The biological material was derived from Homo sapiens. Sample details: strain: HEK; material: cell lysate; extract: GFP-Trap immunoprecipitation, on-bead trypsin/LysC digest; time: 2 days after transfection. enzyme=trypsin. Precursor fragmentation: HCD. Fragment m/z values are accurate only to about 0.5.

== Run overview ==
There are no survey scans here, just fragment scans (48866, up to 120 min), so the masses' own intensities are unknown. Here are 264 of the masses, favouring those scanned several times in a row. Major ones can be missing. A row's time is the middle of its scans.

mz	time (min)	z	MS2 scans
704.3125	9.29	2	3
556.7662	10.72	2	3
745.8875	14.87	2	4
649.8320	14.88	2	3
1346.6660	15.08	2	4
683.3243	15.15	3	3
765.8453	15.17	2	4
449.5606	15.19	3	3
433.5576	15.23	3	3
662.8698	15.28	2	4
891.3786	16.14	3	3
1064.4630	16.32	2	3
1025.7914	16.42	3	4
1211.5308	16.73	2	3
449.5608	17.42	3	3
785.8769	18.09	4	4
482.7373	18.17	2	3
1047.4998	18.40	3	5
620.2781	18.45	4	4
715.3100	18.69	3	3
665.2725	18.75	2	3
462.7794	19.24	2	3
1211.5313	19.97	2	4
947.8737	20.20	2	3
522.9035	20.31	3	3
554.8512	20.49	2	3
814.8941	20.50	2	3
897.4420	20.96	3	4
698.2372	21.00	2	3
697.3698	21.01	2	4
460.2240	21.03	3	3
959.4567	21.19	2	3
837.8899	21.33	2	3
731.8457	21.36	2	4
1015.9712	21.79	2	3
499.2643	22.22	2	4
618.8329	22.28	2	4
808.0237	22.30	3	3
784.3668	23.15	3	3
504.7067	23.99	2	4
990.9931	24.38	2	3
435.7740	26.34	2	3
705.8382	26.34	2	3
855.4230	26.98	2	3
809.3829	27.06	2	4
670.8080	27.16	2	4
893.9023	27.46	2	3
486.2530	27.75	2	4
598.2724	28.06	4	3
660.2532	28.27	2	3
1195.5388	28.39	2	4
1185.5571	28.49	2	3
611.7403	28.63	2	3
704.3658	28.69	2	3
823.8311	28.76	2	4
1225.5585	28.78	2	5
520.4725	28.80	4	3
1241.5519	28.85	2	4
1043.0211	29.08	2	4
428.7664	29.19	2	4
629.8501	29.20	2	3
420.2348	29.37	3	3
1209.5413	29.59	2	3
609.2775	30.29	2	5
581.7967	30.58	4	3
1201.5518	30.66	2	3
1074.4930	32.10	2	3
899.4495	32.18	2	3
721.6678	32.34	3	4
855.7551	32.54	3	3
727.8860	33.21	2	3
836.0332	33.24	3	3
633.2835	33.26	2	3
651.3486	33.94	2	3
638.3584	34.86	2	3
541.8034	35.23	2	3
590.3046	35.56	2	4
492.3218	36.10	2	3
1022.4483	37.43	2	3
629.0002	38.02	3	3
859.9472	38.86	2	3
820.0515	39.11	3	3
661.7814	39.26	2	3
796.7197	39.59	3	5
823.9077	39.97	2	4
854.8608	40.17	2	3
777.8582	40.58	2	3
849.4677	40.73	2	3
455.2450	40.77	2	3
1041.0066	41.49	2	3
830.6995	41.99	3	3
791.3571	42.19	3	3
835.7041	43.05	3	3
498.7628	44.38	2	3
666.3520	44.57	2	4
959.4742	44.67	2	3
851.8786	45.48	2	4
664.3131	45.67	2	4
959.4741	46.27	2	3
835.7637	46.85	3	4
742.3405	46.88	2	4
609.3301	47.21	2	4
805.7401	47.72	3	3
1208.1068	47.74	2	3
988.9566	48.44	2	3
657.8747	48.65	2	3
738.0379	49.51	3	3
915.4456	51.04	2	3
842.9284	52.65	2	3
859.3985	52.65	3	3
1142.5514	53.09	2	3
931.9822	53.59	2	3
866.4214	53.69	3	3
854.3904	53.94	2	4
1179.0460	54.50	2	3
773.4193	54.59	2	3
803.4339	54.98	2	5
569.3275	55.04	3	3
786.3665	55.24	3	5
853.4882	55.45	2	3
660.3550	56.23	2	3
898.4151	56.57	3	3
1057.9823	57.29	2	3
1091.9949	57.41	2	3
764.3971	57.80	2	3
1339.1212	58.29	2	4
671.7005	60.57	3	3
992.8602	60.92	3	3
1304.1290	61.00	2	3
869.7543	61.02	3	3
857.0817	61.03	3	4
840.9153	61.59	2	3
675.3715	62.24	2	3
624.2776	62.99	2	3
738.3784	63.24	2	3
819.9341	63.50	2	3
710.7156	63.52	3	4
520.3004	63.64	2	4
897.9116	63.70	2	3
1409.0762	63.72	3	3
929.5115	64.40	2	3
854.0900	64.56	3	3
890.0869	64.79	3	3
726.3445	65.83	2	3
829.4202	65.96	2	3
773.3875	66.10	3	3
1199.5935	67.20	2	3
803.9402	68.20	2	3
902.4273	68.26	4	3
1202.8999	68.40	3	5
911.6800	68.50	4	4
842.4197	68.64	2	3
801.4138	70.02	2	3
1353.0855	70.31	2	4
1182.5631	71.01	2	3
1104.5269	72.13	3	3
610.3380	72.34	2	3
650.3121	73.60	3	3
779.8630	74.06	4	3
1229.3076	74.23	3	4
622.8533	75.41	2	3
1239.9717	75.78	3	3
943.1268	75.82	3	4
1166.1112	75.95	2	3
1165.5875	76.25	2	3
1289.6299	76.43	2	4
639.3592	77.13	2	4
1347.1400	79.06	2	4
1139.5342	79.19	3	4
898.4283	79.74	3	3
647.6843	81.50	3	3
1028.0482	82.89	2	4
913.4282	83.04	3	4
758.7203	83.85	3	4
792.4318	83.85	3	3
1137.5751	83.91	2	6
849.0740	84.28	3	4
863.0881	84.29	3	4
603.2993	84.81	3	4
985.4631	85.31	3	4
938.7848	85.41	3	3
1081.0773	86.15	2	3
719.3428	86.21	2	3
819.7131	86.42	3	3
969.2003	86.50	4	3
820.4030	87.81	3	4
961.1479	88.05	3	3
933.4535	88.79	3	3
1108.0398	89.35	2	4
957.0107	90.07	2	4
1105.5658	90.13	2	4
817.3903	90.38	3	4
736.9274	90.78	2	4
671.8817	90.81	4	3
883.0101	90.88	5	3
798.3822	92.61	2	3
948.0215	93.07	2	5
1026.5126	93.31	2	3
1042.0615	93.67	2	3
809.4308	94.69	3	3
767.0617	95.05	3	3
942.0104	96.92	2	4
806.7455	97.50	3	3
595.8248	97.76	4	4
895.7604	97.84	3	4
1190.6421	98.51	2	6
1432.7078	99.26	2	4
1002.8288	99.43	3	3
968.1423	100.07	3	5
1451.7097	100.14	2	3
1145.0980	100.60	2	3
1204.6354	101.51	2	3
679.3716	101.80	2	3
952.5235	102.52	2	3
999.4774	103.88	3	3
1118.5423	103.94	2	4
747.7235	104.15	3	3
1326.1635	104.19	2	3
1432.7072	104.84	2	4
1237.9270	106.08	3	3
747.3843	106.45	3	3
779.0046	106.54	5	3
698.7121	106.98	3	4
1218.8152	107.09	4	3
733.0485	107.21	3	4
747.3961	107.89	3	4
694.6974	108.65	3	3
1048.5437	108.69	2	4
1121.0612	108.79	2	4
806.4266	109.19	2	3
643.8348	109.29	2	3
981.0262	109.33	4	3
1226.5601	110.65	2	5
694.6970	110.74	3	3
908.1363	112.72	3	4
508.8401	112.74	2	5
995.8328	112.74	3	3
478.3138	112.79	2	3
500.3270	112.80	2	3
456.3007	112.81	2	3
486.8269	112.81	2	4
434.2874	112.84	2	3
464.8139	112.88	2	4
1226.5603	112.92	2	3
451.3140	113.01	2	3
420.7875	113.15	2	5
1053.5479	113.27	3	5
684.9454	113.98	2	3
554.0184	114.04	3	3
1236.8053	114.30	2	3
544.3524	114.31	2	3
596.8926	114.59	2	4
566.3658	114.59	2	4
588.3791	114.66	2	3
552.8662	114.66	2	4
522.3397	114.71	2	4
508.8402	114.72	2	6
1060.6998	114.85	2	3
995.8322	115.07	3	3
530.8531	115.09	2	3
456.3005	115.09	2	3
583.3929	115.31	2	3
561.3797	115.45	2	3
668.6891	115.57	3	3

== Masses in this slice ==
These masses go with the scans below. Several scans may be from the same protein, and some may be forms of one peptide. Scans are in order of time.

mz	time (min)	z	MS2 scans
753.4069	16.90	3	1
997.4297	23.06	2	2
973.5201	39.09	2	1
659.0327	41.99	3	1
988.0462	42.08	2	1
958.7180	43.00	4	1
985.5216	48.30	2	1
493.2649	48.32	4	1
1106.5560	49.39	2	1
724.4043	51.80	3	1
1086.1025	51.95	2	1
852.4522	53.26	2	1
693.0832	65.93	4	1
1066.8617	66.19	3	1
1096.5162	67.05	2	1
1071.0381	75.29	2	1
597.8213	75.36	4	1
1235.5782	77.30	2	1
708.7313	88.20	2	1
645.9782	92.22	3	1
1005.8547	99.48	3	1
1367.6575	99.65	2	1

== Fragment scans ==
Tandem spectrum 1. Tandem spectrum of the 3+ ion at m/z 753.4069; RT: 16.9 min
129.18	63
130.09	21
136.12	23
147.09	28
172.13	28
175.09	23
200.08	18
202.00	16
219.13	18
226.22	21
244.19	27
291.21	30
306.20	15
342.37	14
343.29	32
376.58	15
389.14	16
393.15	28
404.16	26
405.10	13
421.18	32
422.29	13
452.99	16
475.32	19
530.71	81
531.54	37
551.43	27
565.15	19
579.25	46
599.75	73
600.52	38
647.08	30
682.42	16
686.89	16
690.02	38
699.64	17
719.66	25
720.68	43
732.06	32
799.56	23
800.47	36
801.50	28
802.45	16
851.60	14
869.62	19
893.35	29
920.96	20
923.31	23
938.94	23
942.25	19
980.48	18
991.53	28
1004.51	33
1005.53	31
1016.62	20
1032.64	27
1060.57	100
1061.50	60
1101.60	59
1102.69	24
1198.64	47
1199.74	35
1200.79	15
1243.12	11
First choice: RPSAAAKPSGHPPPGDFIALGSK 0.90
Source protein: Integrator complex subunit 1 (INTS1, Q8N201)
Fragment assignments: 147.09: y1 | 291.21: y3 | 404.16: y4 | 475.32: y5 | 1004.51: y10 | 1101.60: y11 | 551.43: y11²⁺ | 1198.64: y12 | 599.75: y12²⁺ | 682.42: b7 | 1060.57: b11 | 530.71: b11²⁺ | 579.25: b12²⁺ | 226.22: a2 | 129.18: a1 or y1-H2O | 1061.50: b11 13C | 1102.69: y11 13C | 1199.74: y12 13C

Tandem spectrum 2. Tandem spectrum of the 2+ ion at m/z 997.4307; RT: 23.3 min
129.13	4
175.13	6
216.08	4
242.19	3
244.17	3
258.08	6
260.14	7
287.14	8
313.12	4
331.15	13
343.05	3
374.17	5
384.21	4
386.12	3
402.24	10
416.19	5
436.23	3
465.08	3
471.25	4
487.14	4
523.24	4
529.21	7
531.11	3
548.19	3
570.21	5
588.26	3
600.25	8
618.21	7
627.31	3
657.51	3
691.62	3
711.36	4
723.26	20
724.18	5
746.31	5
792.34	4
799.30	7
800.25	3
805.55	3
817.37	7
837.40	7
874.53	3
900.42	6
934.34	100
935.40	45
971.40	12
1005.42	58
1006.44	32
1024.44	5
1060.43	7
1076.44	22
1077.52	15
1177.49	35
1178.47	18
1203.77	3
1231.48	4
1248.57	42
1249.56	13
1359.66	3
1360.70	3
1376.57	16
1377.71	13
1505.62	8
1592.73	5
First choice: DSGAASEQATAAPNPCSSSSR 0.90
Source protein: Lipase maturation factor 2 (LMF2, Q9BU23)
Fragment assignments: 436.23: y4 | 523.24: y5 | 723.26: y7 | 837.40: y8 | 934.34: y9 | 1005.42: y10 | 1076.44: y11 | 1177.49: y12 | 1248.57: y13 | 1376.57: y14 | 1505.62: y15 | 1592.73: y16 | 260.14: b3 | 402.24: b5 | 618.21: b7 | 746.31: b8 | 817.37: b9 | 1060.43: b12 | 244.17: y2-H2O | 1231.48: y13-NH3 | 1359.66: y14-NH3 | 242.19: b3-H2O | 313.12: b4-H2O | 384.21: b5-H2O | 471.25: b6-H2O | 600.25: b7-H2O | 799.30: b9-H2O | 900.42: b10-H2O | 971.40: b11-H2O | 374.17: a5 | 331.15: b4 or y3-H2O | 724.18: y7 13C | 935.40: y9 13C | 1006.44: y10 13C | 1077.52: y11 13C | 1178.47: y12 13C | 1249.56: y13 13C | 1360.70: y14-NH3 13C | 1377.71: y14 13C

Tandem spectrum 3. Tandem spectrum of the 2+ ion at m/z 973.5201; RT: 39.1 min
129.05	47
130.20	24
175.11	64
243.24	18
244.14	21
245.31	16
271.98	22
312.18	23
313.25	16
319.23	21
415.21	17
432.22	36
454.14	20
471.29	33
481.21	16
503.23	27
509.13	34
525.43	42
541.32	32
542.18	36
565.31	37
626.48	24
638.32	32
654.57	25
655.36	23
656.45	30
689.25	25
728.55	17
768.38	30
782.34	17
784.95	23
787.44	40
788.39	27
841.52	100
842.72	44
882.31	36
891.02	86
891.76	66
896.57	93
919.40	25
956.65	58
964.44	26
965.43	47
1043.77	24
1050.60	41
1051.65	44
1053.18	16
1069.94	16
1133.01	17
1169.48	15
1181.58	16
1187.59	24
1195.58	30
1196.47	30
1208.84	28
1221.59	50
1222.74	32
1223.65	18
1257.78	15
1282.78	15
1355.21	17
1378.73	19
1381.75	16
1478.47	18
First choice: GVRVELNKPSDSVGKDVF 0.99
Source protein: Egl nine homolog 1 (EGLN1, Q9GZT9)
Fragment assignments: 565.31: y5 | 1050.60: y10 | 313.25: b3 | 541.32: b5 | 654.57: b6 | 768.38: b7 | 896.57: b8 | 1195.58: b11 | 1282.78: b12 | 1381.75: b13 | 841.52: b16²⁺ | 891.02: b17²⁺ | 129.05: a2 | 626.48: a6 | 964.44: p-H2O²⁺

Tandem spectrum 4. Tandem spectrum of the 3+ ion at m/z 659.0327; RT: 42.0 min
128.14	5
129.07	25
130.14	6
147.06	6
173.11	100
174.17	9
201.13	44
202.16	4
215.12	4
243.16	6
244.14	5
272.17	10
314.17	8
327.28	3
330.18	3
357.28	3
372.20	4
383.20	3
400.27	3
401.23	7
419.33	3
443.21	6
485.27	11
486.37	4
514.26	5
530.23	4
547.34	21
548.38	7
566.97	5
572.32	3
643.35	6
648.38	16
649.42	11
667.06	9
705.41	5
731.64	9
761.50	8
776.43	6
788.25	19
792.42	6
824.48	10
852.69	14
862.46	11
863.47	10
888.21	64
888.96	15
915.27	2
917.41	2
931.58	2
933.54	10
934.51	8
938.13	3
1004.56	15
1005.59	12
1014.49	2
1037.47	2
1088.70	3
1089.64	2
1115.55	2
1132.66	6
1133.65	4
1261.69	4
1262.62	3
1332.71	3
First choice: TVAELEAEKAATITPFRK 0.99
Source protein: NAD(P) transhydrogenase, mitochondrial (NNT, Q13423)
Fragment assignments: 147.06: y1 | 547.34: y4 | 648.38: y5 | 761.50: y6 | 862.46: y7 | 933.54: y8 | 1004.56: y9 | 1132.66: y10 | 566.97: y10²⁺ | 1261.69: y11 | 1332.71: y12 | 667.06: y12²⁺ | 731.64: y13²⁺ | 788.25: y14²⁺ | 852.69: y15²⁺ | 888.21: y16²⁺ | 201.13: b2 | 272.17: b3 | 401.23: b4 | 514.26: b5 | 643.35: b6 | 129.07: y1-H2O | 530.23: y4-NH3 | 383.20: b4-H2O | 173.11: a2 | 1005.59: y9 13C | 1133.65: y10 13C | 1262.62: y11 13C

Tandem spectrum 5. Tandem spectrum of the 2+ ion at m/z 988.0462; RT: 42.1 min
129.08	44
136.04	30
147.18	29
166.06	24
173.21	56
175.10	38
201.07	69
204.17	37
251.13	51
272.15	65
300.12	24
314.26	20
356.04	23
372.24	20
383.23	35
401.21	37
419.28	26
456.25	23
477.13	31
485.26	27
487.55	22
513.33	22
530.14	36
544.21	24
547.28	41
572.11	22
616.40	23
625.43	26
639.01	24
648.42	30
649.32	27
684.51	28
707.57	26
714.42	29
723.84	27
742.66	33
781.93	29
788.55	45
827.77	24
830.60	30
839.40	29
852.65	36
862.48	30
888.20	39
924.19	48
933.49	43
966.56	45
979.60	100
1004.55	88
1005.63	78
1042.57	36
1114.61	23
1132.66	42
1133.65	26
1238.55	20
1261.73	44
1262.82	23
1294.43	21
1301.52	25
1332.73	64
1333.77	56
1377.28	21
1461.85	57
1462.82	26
The same neutral mass as scan 4, at another charge and at about the same time. The peaks in common include that scan's y7, y8, y9, y10, y11, y12, y15²⁺ and y16²⁺.
First choice: TVAELEAEKAATITPFRK 0.99
Source protein: NAD(P) transhydrogenase, mitochondrial (NNT, Q13423)
Fragment assignments: 147.18: y1 | 547.28: y4 | 648.42: y5 | 862.48: y7 | 933.49: y8 | 1004.55: y9 | 1132.66: y10 | 1261.73: y11 | 1332.73: y12 | 1461.85: y13 | 852.65: y15²⁺ | 888.20: y16²⁺ | 201.07: b2 | 272.15: b3 | 401.21: b4 | 714.42: b7 | 1042.57: b10 | 129.08: y1-H2O | 1114.61: y10-H2O | 383.23: b4-H2O | 625.43: b6-H2O | 173.21: a2 | 1133.65: y10 13C | 1262.82: y11 13C | 1333.77: y12 13C | 1462.82: y13 13C

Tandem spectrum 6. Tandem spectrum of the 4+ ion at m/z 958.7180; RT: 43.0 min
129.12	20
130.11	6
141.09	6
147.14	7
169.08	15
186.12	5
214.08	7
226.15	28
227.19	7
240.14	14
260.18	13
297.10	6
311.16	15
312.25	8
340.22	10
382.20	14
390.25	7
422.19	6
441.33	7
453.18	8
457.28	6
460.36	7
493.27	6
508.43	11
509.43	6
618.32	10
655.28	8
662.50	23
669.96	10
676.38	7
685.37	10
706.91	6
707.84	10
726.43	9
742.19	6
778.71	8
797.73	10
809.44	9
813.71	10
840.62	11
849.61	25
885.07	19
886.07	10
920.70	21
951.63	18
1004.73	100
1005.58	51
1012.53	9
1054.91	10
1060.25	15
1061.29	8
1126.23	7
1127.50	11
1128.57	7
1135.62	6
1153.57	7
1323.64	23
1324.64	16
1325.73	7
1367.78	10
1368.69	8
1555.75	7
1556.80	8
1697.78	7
First choice: GSSPQNTTTPKPSVEGQQPAAAAACEPVDHAQSESILK 0.90
Source protein: Inverted formin-2 (INF2, Q27J81)
Fragment assignments: 147.14: y1 | 260.18: y2 | 460.36: y4 | 676.38: y6 | 1012.53: y9 | 1127.50: y10 | 1323.64: y12 | 662.50: y12²⁺ | 1555.75: y14 | 778.71: y14²⁺ | 813.71: y15²⁺ | 1697.78: y16 | 885.07: y17²⁺ | 920.70: y18²⁺ | 1004.73: y20²⁺ | 669.96: y20³⁺ | 457.28: b5 | 129.12: y1-H2O | 214.08: b3-H2O | 311.16: b4-H2O | 655.28: b7-NH3 | 1128.57: y10 13C | 1324.64: y12 13C | 1556.80: y14 13C

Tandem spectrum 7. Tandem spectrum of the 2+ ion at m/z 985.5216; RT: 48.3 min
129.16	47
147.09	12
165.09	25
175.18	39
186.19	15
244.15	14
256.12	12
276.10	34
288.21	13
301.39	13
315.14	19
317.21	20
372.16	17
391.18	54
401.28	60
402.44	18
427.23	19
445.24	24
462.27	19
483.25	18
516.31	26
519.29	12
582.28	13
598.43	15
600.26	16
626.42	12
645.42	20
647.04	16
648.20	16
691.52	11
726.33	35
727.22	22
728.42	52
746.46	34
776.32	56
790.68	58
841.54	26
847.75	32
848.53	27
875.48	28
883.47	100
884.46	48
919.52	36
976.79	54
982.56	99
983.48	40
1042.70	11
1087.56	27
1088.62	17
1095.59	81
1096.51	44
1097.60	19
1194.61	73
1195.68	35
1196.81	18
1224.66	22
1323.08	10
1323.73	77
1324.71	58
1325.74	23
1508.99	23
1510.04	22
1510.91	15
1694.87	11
First choice: FQDAGKEVIVHTEDIIR 0.99
Source protein: Exocyst complex component 6 (EXOC6, Q8TAG9)
Fragment assignments: 175.18: y1 | 288.21: y2 | 401.28: y3 | 516.31: y4 | 645.42: y5 | 746.46: y6 | 883.47: y7 | 982.56: y8 | 1095.59: y9 | 1194.61: y10 | 1323.73: y11 | 726.33: y12²⁺ | 1508.99: y13 | 790.68: y14²⁺ | 1694.87: y15 | 276.10: b2 | 391.18: b3 | 462.27: b4 | 519.29: b5 | 776.32: b7 | 875.48: b8 | 1087.56: b10 | 1224.66: b11 | 445.24: b4-NH3 | 976.79: p-H2O²⁺ | 402.44: y3 13C | 884.46: y7 13C | 983.48: y8 13C | 1088.62: b10 13C | 1096.51: y9 13C | 1195.68: y10 13C | 1324.71: y11 13C | 1510.04: y13 13C

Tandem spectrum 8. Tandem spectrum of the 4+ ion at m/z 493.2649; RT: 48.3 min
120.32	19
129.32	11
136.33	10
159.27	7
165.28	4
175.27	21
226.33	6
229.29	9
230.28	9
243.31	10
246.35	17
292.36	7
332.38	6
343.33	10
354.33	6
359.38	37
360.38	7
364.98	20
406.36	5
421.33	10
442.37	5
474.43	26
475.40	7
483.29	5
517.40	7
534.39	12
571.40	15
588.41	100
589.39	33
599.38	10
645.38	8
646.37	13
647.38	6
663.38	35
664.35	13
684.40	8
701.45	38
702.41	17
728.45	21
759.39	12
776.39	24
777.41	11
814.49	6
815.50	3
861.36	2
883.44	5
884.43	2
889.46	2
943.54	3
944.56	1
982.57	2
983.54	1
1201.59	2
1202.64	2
Same neutral mass as scan 7, in a different charge state and at about the same time. Shared peaks include that scan's b7, y1, y5, y7 and y8.
First choice: FQDAGKEVIVHTEDIIR 0.85
Source protein: Exocyst complex component 6 (EXOC6, Q8TAG9)
Fragment assignments: 175.27: y1 | 645.38: y5 | 883.44: y7 | 982.57: y8 | 776.39: b7 | 663.38: b12²⁺ | 599.38: b16³⁺ | 759.39: b7-NH3 | 777.41: b7 13C | 884.43: y7 13C | 983.54: y8 13C

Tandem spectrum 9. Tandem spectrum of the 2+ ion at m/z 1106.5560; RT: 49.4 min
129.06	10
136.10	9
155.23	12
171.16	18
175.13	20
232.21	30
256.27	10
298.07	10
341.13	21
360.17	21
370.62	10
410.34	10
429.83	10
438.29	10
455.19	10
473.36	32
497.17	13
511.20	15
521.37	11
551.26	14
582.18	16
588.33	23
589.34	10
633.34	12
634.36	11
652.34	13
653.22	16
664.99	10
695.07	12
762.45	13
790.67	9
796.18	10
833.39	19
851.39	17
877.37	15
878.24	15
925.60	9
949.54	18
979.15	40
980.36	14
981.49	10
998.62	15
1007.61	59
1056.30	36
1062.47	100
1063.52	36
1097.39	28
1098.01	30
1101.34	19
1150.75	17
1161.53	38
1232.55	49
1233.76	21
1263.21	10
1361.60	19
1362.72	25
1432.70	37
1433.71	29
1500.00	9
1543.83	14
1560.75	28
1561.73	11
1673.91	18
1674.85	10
First choice: TPGPWLQAEAVGQSSDDIKGR 0.99
Source protein: WAS/WASL-interacting protein family member 3 (WIPF3, A6NGB9)
Fragment assignments: 175.13: y1 | 232.21: y2 | 360.17: y3 | 473.36: y4 | 588.33: y5 | 877.37: y8 | 1062.47: y10 | 1161.53: y11 | 1232.55: y12 | 1361.60: y13 | 1432.70: y14 | 1560.75: y15 | 1673.91: y16 | 979.15: y18²⁺ | 1007.61: y19²⁺ | 1056.30: y20²⁺ | 652.34: b6 | 851.39: b8 | 998.62: y19-H2O²⁺ | 521.37: b5-H2O | 762.45: b7-H2O | 833.39: b8-H2O | 171.16: a2 | 511.20: a5 | 1097.39: p-H2O²⁺ | 589.34: y5 13C | 1063.52: y10 13C | 1433.71: y14 13C | 1561.73: y15 13C | 1674.85: y16 13C

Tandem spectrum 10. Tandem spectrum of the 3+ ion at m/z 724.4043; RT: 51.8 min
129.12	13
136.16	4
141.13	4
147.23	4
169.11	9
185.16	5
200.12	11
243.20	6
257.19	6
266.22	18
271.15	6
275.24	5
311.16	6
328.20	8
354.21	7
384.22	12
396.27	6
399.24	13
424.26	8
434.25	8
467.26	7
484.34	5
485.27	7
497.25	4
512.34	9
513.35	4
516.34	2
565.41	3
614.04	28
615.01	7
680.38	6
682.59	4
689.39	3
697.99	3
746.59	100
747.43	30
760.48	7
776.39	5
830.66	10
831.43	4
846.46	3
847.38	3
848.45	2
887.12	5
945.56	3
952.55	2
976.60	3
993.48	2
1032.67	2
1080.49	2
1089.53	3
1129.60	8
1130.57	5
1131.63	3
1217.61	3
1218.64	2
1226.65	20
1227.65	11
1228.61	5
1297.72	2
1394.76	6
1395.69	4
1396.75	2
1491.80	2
First choice: AGAQALPAPPAPPGSQPFLQKK 0.98
Source protein: WAS/WASL-interacting protein family member 3 (WIPF3, A6NGB9)
Fragment assignments: 147.23: y1 | 275.24: y2 | 516.34: y4 | 760.48: y6 | 1032.67: y9 | 1129.60: y10 | 565.41: y10²⁺ | 1226.65: y11 | 614.04: y11²⁺ | 1297.72: y12 | 1394.76: y13 | 746.59: y14²⁺ | 830.66: y16²⁺ | 887.12: y17²⁺ | 129.12: b2 | 200.12: b3 | 328.20: b4 | 399.24: b5 | 512.34: b6 | 680.38: b8 | 945.56: b11 | 257.19: y2-H2O | 311.16: b4-NH3 | 484.34: a6 | 846.46: a10 | 513.35: b6 13C | 1130.57: y10 13C | 1227.65: y11 13C | 1395.69: y13 13C

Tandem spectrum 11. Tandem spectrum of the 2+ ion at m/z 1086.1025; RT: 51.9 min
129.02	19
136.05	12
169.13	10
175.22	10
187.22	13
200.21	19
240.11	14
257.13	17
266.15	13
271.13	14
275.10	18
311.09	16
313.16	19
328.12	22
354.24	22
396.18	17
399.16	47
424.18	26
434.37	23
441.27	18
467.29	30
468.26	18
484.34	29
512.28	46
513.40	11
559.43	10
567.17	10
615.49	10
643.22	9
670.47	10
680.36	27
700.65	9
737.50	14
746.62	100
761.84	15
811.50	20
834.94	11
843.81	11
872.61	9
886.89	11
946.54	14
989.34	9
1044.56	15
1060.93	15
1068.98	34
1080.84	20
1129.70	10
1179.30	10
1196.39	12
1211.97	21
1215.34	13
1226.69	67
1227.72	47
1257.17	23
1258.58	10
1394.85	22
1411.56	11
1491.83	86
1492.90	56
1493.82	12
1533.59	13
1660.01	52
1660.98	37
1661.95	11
The same neutral mass as scan 10, at another charge and at about the same time. The peaks in common include that scan's b5, b6, b8, y2, y10, y11, y13 and y14²⁺.
First choice: AGAQALPAPPAPPGSQPFLQKK 0.99
Source protein: WAS/WASL-interacting protein family member 3 (WIPF3, A6NGB9)
Fragment assignments: 275.10: y2 | 1129.70: y10 | 1226.69: y11 | 1394.85: y13 | 1491.83: y14 | 746.62: y14²⁺ | 1660.01: y16 | 129.02: b2 | 200.21: b3 | 328.12: b4 | 399.16: b5 | 512.28: b6 | 680.36: b8 | 257.13: y2-H2O | 311.09: b4-NH3 | 484.34: a6 | 513.40: b6 13C | 1227.72: y11 13C | 1492.90: y14 13C | 1660.98: y16 13C

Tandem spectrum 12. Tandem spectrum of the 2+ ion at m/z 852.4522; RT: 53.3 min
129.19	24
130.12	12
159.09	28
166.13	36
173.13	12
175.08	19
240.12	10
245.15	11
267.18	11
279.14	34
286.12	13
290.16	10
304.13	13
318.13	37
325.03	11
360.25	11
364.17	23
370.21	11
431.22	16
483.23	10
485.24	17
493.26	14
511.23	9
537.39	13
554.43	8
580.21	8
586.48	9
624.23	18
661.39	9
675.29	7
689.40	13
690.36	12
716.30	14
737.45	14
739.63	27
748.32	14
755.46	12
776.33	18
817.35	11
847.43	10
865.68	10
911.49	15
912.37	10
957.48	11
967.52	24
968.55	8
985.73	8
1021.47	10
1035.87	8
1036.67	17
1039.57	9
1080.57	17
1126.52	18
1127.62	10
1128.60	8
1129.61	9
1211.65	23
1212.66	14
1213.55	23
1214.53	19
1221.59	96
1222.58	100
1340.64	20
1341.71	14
First choice: LLHEMILVCDAYRK 0.90
Source protein: Coatomer subunit beta (COPB1, P53618)
Fragment assignments: 537.39: y4 | 755.46: y6 | 967.52: y8 | 1080.57: y9 | 1211.65: y10 | 1340.64: y11 | 739.63: y12²⁺ | 364.17: b3 | 493.26: b4 | 624.23: b5 | 737.45: b6 | 286.12: y2-NH3 | 968.55: y8 13C | 1212.66: y10 13C | 1341.71: y11 13C

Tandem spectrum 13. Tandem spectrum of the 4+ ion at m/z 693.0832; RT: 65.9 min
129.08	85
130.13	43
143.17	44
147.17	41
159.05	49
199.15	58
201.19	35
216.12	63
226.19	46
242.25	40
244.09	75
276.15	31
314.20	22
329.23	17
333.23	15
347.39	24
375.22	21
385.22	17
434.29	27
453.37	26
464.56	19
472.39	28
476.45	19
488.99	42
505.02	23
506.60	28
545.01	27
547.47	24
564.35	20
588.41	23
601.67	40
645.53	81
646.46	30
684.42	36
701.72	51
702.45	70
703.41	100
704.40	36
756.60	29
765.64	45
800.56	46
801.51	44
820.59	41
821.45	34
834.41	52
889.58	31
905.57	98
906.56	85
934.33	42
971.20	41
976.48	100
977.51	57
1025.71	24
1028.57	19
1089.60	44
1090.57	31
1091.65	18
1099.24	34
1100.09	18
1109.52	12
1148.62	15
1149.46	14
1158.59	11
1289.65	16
First choice: NEMNCKEDQFQLSLLAAMGNTQRK 0.90
Source protein: Coatomer subunit beta (COPB1, P53618)
Fragment assignments: 147.17: y1 | 703.41: y6 | 834.41: y7 | 905.57: y8 | 453.37: y8²⁺ | 976.48: y9 | 1089.60: y10 | 1289.65: y12 | 645.53: y12²⁺ | 701.72: y13²⁺ | 1025.71: y18²⁺ | 244.09: b2 | 375.22: b3 | 129.08: y1-H2O | 216.12: a2 | 488.99: y9²⁺ or b4 | 684.42: b11²⁺ or y18³⁺ | 704.40: y6 13C | 977.51: y9 13C | 1090.57: y10 13C

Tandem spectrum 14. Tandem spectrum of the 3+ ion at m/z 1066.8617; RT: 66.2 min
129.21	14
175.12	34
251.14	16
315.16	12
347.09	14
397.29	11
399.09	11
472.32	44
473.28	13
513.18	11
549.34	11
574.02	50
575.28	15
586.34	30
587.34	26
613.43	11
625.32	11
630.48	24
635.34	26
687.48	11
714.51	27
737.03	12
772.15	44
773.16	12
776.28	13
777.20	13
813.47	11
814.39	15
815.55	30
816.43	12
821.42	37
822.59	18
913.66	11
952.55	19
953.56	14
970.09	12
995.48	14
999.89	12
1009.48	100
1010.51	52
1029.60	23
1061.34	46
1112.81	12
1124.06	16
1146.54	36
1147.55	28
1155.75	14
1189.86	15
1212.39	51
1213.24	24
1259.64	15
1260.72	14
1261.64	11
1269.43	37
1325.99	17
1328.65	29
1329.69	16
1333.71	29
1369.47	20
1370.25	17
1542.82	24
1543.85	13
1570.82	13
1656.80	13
First choice: SGSTESLNPRPQTTISPADLHGMWYPTVR 0.99
Source protein: Conserved oligomeric Golgi complex subunit 3 (COG3, Q96JB2)
Fragment assignments: 175.12: y1 | 472.32: y4 | 635.34: y5 | 821.42: y6 | 952.55: y7 | 1009.48: y8 | 1146.54: y9 | 574.02: y9²⁺ | 1259.64: y10 | 630.48: y10²⁺ | 1542.82: y13 | 772.15: y13²⁺ | 815.55: y14²⁺ | 1212.39: y21²⁺ | 1269.43: y22²⁺ | 1325.99: y23²⁺ | 1369.47: y24²⁺ | 549.34: b6 | 1029.60: b10 | 1656.80: b16 | 1124.06: b22²⁺ | 1189.86: b23²⁺ | 315.16: b4-H2O | 776.28: b8 or y20³⁺ | 473.28: y4 13C | 822.59: y6 13C | 953.56: y7 13C | 1010.51: y8 13C | 1147.55: y9 13C | 1260.72: y10 13C | 1543.85: y13 13C

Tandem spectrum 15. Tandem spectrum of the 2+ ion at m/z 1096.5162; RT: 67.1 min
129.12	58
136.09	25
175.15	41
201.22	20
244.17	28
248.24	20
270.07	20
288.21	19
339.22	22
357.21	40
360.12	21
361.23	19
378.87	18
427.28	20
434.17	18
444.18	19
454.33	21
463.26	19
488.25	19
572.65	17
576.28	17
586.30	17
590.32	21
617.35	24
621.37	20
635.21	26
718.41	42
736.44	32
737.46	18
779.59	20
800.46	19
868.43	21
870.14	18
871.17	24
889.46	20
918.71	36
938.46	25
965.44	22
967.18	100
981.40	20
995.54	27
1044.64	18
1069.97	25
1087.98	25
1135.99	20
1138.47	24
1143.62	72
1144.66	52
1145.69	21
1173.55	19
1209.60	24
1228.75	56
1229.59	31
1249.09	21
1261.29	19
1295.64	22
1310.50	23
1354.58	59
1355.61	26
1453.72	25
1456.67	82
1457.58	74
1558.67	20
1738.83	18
First choice: KEETFTPMPSPYYMELTK 0.90; alternatively DSGPPPSTVSEAEFEDIMKR 0.05
Source protein: DNA replication complex GINS protein PSF2 (GINS2, Q9Y248)
Fragment assignments (first sequence): 248.24: y2 | 621.37: y5 | 1044.64: y8 | 1228.75: y10 | 1456.67: y12 | 779.59: y13²⁺ | 488.25: b4 | 635.21: b5 | 736.44: b6 | 129.12: y1-H2O | 617.35: b5-H2O | 718.41: b6-H2O | 136.09: immonium Y | 737.46: b6 13C | 1229.59: y10 13C | 1457.58: y12 13C

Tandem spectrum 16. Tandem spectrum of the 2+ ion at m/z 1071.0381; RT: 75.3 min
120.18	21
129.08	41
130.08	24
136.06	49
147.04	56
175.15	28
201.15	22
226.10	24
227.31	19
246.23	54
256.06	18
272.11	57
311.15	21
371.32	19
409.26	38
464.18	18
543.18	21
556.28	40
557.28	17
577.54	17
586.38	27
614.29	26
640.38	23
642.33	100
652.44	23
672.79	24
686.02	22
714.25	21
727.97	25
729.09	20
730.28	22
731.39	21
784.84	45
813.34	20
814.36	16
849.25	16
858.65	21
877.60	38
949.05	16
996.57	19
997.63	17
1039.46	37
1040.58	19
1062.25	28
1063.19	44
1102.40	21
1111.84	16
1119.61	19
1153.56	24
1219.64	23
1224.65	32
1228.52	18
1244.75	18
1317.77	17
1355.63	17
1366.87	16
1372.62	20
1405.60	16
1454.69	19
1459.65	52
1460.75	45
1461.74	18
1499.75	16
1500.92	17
First choice: RDPSSVPNADNAFTLFYVK 0.99
Source protein: Conserved oligomeric Golgi complex subunit 3 (COG3, Q96JB2)
Fragment assignments: 147.04: y1 | 246.23: y2 | 409.26: y3 | 556.28: y4 | 1499.75: y13 | 272.11: b2 | 543.18: b5 | 642.33: b6 | 1039.46: b10 | 1153.56: b11 | 1224.65: b12 | 652.44: y5-NH3 | 1454.69: b14-H2O | 129.08: a1 | 614.29: a6 | 1062.25: p-H2O²⁺ | 120.18: immonium F | 136.06: immonium Y | 557.28: y4 13C | 1040.58: b10 13C | 1500.92: y13 13C

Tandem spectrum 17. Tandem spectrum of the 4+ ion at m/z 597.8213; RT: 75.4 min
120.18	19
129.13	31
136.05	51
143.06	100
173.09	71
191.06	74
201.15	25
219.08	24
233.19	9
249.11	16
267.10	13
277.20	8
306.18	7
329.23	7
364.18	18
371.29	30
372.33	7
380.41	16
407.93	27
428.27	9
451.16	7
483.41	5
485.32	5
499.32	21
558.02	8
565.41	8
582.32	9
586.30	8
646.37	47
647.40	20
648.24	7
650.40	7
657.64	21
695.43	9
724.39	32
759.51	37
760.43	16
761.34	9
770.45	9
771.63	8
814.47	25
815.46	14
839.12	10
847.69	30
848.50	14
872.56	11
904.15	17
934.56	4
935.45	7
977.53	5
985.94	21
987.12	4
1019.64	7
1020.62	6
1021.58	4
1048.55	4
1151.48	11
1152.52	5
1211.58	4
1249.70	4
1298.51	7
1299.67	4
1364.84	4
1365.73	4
First choice: SMSLYLSNKDTEFILFKPVR 0.99
Source protein: Conserved oligomeric Golgi complex subunit 3 (COG3, Q96JB2)
Fragment assignments: 371.29: y3 | 499.32: y4 | 646.37: y5 | 759.51: y6 | 380.41: y6²⁺ | 872.56: y7 | 1019.64: y8 | 1249.70: y10 | 1364.84: y11 | 847.69: y14²⁺ | 565.41: y14³⁺ | 904.15: y15²⁺ | 985.94: y16²⁺ | 657.64: y16³⁺ | 724.39: y18³⁺ | 1151.48: y19²⁺ | 219.08: b2 | 306.18: b3 | 582.32: b5 | 695.43: b6 | 191.06: a2 | 120.18: immonium F | 136.05: immonium Y | 372.33: y3 13C | 647.40: y5 13C | 760.43: y6 13C

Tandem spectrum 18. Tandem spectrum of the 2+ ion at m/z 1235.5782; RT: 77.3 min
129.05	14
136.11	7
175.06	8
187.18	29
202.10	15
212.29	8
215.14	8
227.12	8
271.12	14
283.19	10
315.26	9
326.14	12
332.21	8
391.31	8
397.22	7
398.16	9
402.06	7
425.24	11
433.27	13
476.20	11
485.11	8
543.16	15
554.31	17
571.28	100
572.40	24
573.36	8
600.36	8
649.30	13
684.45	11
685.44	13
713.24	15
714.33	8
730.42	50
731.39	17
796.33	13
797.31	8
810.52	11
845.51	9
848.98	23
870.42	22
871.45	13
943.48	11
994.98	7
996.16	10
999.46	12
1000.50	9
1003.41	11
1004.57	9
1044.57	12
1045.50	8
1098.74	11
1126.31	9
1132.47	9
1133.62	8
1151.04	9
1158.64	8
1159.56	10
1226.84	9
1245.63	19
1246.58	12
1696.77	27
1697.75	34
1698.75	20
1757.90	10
First choice: LGPQDSDPTEANLESADPELCIR 0.90
Source protein: Inverted formin-2 (INF2, Q27J81)
Fragment assignments: 175.06: y1 | 391.31: y3 | 730.42: y6 | 845.51: y7 | 1003.41: y9 | 1132.47: y10 | 1245.63: y11 | 1757.90: y16 | 713.24: b7 | 810.52: b8 | 271.12: y2-NH3 | 685.44: a7 | 1226.84: p-H2O²⁺ | 714.33: b7 13C | 731.39: y6 13C | 1004.57: y9 13C | 1133.62: y10 13C | 1246.58: y11 13C

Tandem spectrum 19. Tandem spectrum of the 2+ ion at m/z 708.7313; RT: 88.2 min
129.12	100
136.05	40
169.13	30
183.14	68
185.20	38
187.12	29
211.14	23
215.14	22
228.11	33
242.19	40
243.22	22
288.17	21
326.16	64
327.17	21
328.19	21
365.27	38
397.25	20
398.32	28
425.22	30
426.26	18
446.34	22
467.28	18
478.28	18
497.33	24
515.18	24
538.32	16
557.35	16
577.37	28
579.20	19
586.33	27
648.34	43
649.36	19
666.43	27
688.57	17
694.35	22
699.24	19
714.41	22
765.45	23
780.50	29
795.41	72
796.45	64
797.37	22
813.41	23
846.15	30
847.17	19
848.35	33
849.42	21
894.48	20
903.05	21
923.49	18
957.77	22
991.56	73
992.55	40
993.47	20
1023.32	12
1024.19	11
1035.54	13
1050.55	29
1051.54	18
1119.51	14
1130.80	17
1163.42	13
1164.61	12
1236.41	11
First choice: unknown

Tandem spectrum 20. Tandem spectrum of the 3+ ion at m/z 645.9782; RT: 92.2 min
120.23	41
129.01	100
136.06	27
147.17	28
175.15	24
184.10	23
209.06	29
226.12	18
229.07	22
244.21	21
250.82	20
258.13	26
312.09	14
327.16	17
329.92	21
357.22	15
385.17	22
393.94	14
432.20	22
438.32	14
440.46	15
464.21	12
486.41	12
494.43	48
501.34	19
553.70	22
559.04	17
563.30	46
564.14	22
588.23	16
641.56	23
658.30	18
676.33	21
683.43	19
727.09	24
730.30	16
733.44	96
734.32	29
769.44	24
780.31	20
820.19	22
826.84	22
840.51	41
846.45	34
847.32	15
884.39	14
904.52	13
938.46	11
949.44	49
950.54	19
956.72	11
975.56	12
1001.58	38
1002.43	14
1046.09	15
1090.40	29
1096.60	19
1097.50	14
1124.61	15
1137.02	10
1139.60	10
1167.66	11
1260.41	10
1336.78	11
First choice: HEINFQAFCLGLMQER 0.90
Source protein: Integrator complex subunit 1 (INTS1, Q8N201)
Fragment assignments: 175.15: y1 | 432.20: y3 | 563.30: y4 | 676.33: y5 | 733.44: y6 | 846.45: y7 | 949.44: y8 | 1096.60: y9 | 1167.66: y10 | 769.44: b6 | 385.17: b6²⁺ | 840.51: b7 | 1090.40: b9 | 658.30: y5-H2O | 494.43: b8²⁺ or b4 | 120.23: immonium F | 564.14: y4 13C | 734.32: y6 13C | 847.32: y7 13C | 950.54: y8 13C | 1097.50: y9 13C

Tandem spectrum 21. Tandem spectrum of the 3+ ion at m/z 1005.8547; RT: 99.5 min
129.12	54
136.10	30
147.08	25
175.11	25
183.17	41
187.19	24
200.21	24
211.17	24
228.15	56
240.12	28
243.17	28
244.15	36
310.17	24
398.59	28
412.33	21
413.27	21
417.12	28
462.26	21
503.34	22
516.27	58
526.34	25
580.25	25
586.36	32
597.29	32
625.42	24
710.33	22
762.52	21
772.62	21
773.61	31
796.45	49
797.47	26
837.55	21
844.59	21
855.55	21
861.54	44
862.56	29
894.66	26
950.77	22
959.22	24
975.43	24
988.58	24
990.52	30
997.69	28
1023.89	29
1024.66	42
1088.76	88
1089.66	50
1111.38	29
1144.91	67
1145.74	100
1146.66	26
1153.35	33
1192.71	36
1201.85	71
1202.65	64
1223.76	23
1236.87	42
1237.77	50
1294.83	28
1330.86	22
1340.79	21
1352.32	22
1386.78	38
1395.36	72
First choice: LNSNNALIEFLLEGTPEIREHYLDSK 0.98
Source protein: Conserved oligomeric Golgi complex subunit 3 (COG3, Q96JB2)
Fragment assignments: 147.08: y1 | 175.11: y3²⁺ | 462.26: y4 | 625.42: y5 | 762.52: y6 | 1386.78: y11 | 837.55: y14²⁺ | 950.77: y16²⁺ | 1023.89: y17²⁺ | 1088.76: y18²⁺ | 1144.91: y19²⁺ | 1201.85: y20²⁺ | 1236.87: y21²⁺ | 228.15: b2 | 129.12: y1-H2O | 211.17: b2-NH3 | 526.34: b5-NH3 | 597.29: b6-NH3 | 710.33: b7-NH3 | 200.21: a2 | 136.10: immonium Y

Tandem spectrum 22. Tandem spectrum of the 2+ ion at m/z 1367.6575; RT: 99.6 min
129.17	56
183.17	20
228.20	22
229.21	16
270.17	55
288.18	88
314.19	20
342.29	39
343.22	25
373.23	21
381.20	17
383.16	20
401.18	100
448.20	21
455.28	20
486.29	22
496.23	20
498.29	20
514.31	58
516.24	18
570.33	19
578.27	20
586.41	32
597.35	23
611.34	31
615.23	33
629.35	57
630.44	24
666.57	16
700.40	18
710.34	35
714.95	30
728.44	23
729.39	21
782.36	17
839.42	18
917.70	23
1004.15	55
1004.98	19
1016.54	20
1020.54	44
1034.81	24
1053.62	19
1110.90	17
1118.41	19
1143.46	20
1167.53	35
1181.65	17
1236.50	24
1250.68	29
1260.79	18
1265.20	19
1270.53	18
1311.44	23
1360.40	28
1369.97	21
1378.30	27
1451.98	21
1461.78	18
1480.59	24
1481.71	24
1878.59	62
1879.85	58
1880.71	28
First choice: SSILLDVKPWDDETDMAQLEACVR 0.90
Source protein: Elongation factor 1-delta (EEF1D, P29692)
Fragment assignments: 448.20: y4 | 1020.54: y9 | 1236.50: y11 | 1480.59: y13 | 1878.59: y16 | 1004.15: y17²⁺ | 1053.62: y18²⁺ | 1110.90: y19²⁺ | 1167.53: y20²⁺ | 288.18: b3 | 401.18: b4 | 514.31: b5 | 629.35: b6 | 728.44: b7 | 1118.41: y10-NH3 | 270.17: b3-H2O | 383.16: b4-H2O | 496.23: b5-H2O | 611.34: b6-H2O | 710.34: b7-H2O | 839.42: b8-NH3 | 373.23: a4 | 486.29: a5 | 700.40: a7 | 630.44: b6 13C

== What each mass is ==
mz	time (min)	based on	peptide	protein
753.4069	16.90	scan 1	RPSAAAKPSGHPPPGDFIALGSK	INTS1
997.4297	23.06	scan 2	DSGAASEQATAAPNPCSSSSR	LMF2
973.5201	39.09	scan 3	GVRVELNKPSDSVGKDVF	EGLN1
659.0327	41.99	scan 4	TVAELEAEKAATITPFRK	NNT
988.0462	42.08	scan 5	TVAELEAEKAATITPFRK	NNT
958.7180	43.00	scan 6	GSSPQNTTTPKPSVEGQQPAAAAACEPVDHAQSESILK	INF2
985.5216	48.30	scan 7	FQDAGKEVIVHTEDIIR	EXOC6
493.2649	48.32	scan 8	FQDAGKEVIVHTEDIIR	EXOC6
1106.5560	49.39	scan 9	TPGPWLQAEAVGQSSDDIKGR	WIPF3
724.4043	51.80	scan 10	AGAQALPAPPAPPGSQPFLQKK	WIPF3
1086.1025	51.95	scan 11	AGAQALPAPPAPPGSQPFLQKK	WIPF3
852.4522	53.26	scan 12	LLHEMILVCDAYRK	COPB1
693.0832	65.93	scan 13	NEMNCKEDQFQLSLLAAMGNTQRK	COPB1
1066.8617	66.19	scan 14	SGSTESLNPRPQTTISPADLHGMWYPTVR	COG3
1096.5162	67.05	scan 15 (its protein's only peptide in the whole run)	KEETFTPMPSPYYMELTK	GINS2 (rests on one peptide)
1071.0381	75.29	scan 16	RDPSSVPNADNAFTLFYVK	COG3
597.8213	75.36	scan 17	SMSLYLSNKDTEFILFKPVR	COG3
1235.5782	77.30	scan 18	LGPQDSDPTEANLESADPELCIR	INF2
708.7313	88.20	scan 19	not assigned	-
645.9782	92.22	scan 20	HEINFQAFCLGLMQER	INTS1
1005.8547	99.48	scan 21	LNSNNALIEFLLEGTPEIREHYLDSK	COG3
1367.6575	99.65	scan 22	SSILLDVKPWDDETDMAQLEACVR	EEF1D

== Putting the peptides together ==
- Scans 1 and 20: 2 peptides of Integrator complex subunit 1 (INTS1, Q8N201). These scans cover residues 11-33 and 508-523 of its 2190 residues.
- Scans 6 and 18: 2 peptides of Inverted formin-2 (INF2, Q27J81). These scans cover residues 18-40 and 370-407 of its 1249 residues.
- Scans 9, 10 and 11: 2 peptides of WAS/WASL-interacting protein family member 3 (WIPF3, A6NGB9). These scans cover residues 340-361 and 453-473 of its 483 residues.
- Scans 12 and 13: 2 peptides of Coatomer subunit beta (COPB1, P53618). These scans cover residues 94-107 and 680-703 of its 953 residues.
- Scans 14, 16, 17 and 21: 4 peptides of Conserved oligomeric Golgi complex subunit 3 (COG3, Q96JB2). These scans cover residues 281-299, 531-559, 661-686 and 767-786 of its 828 residues.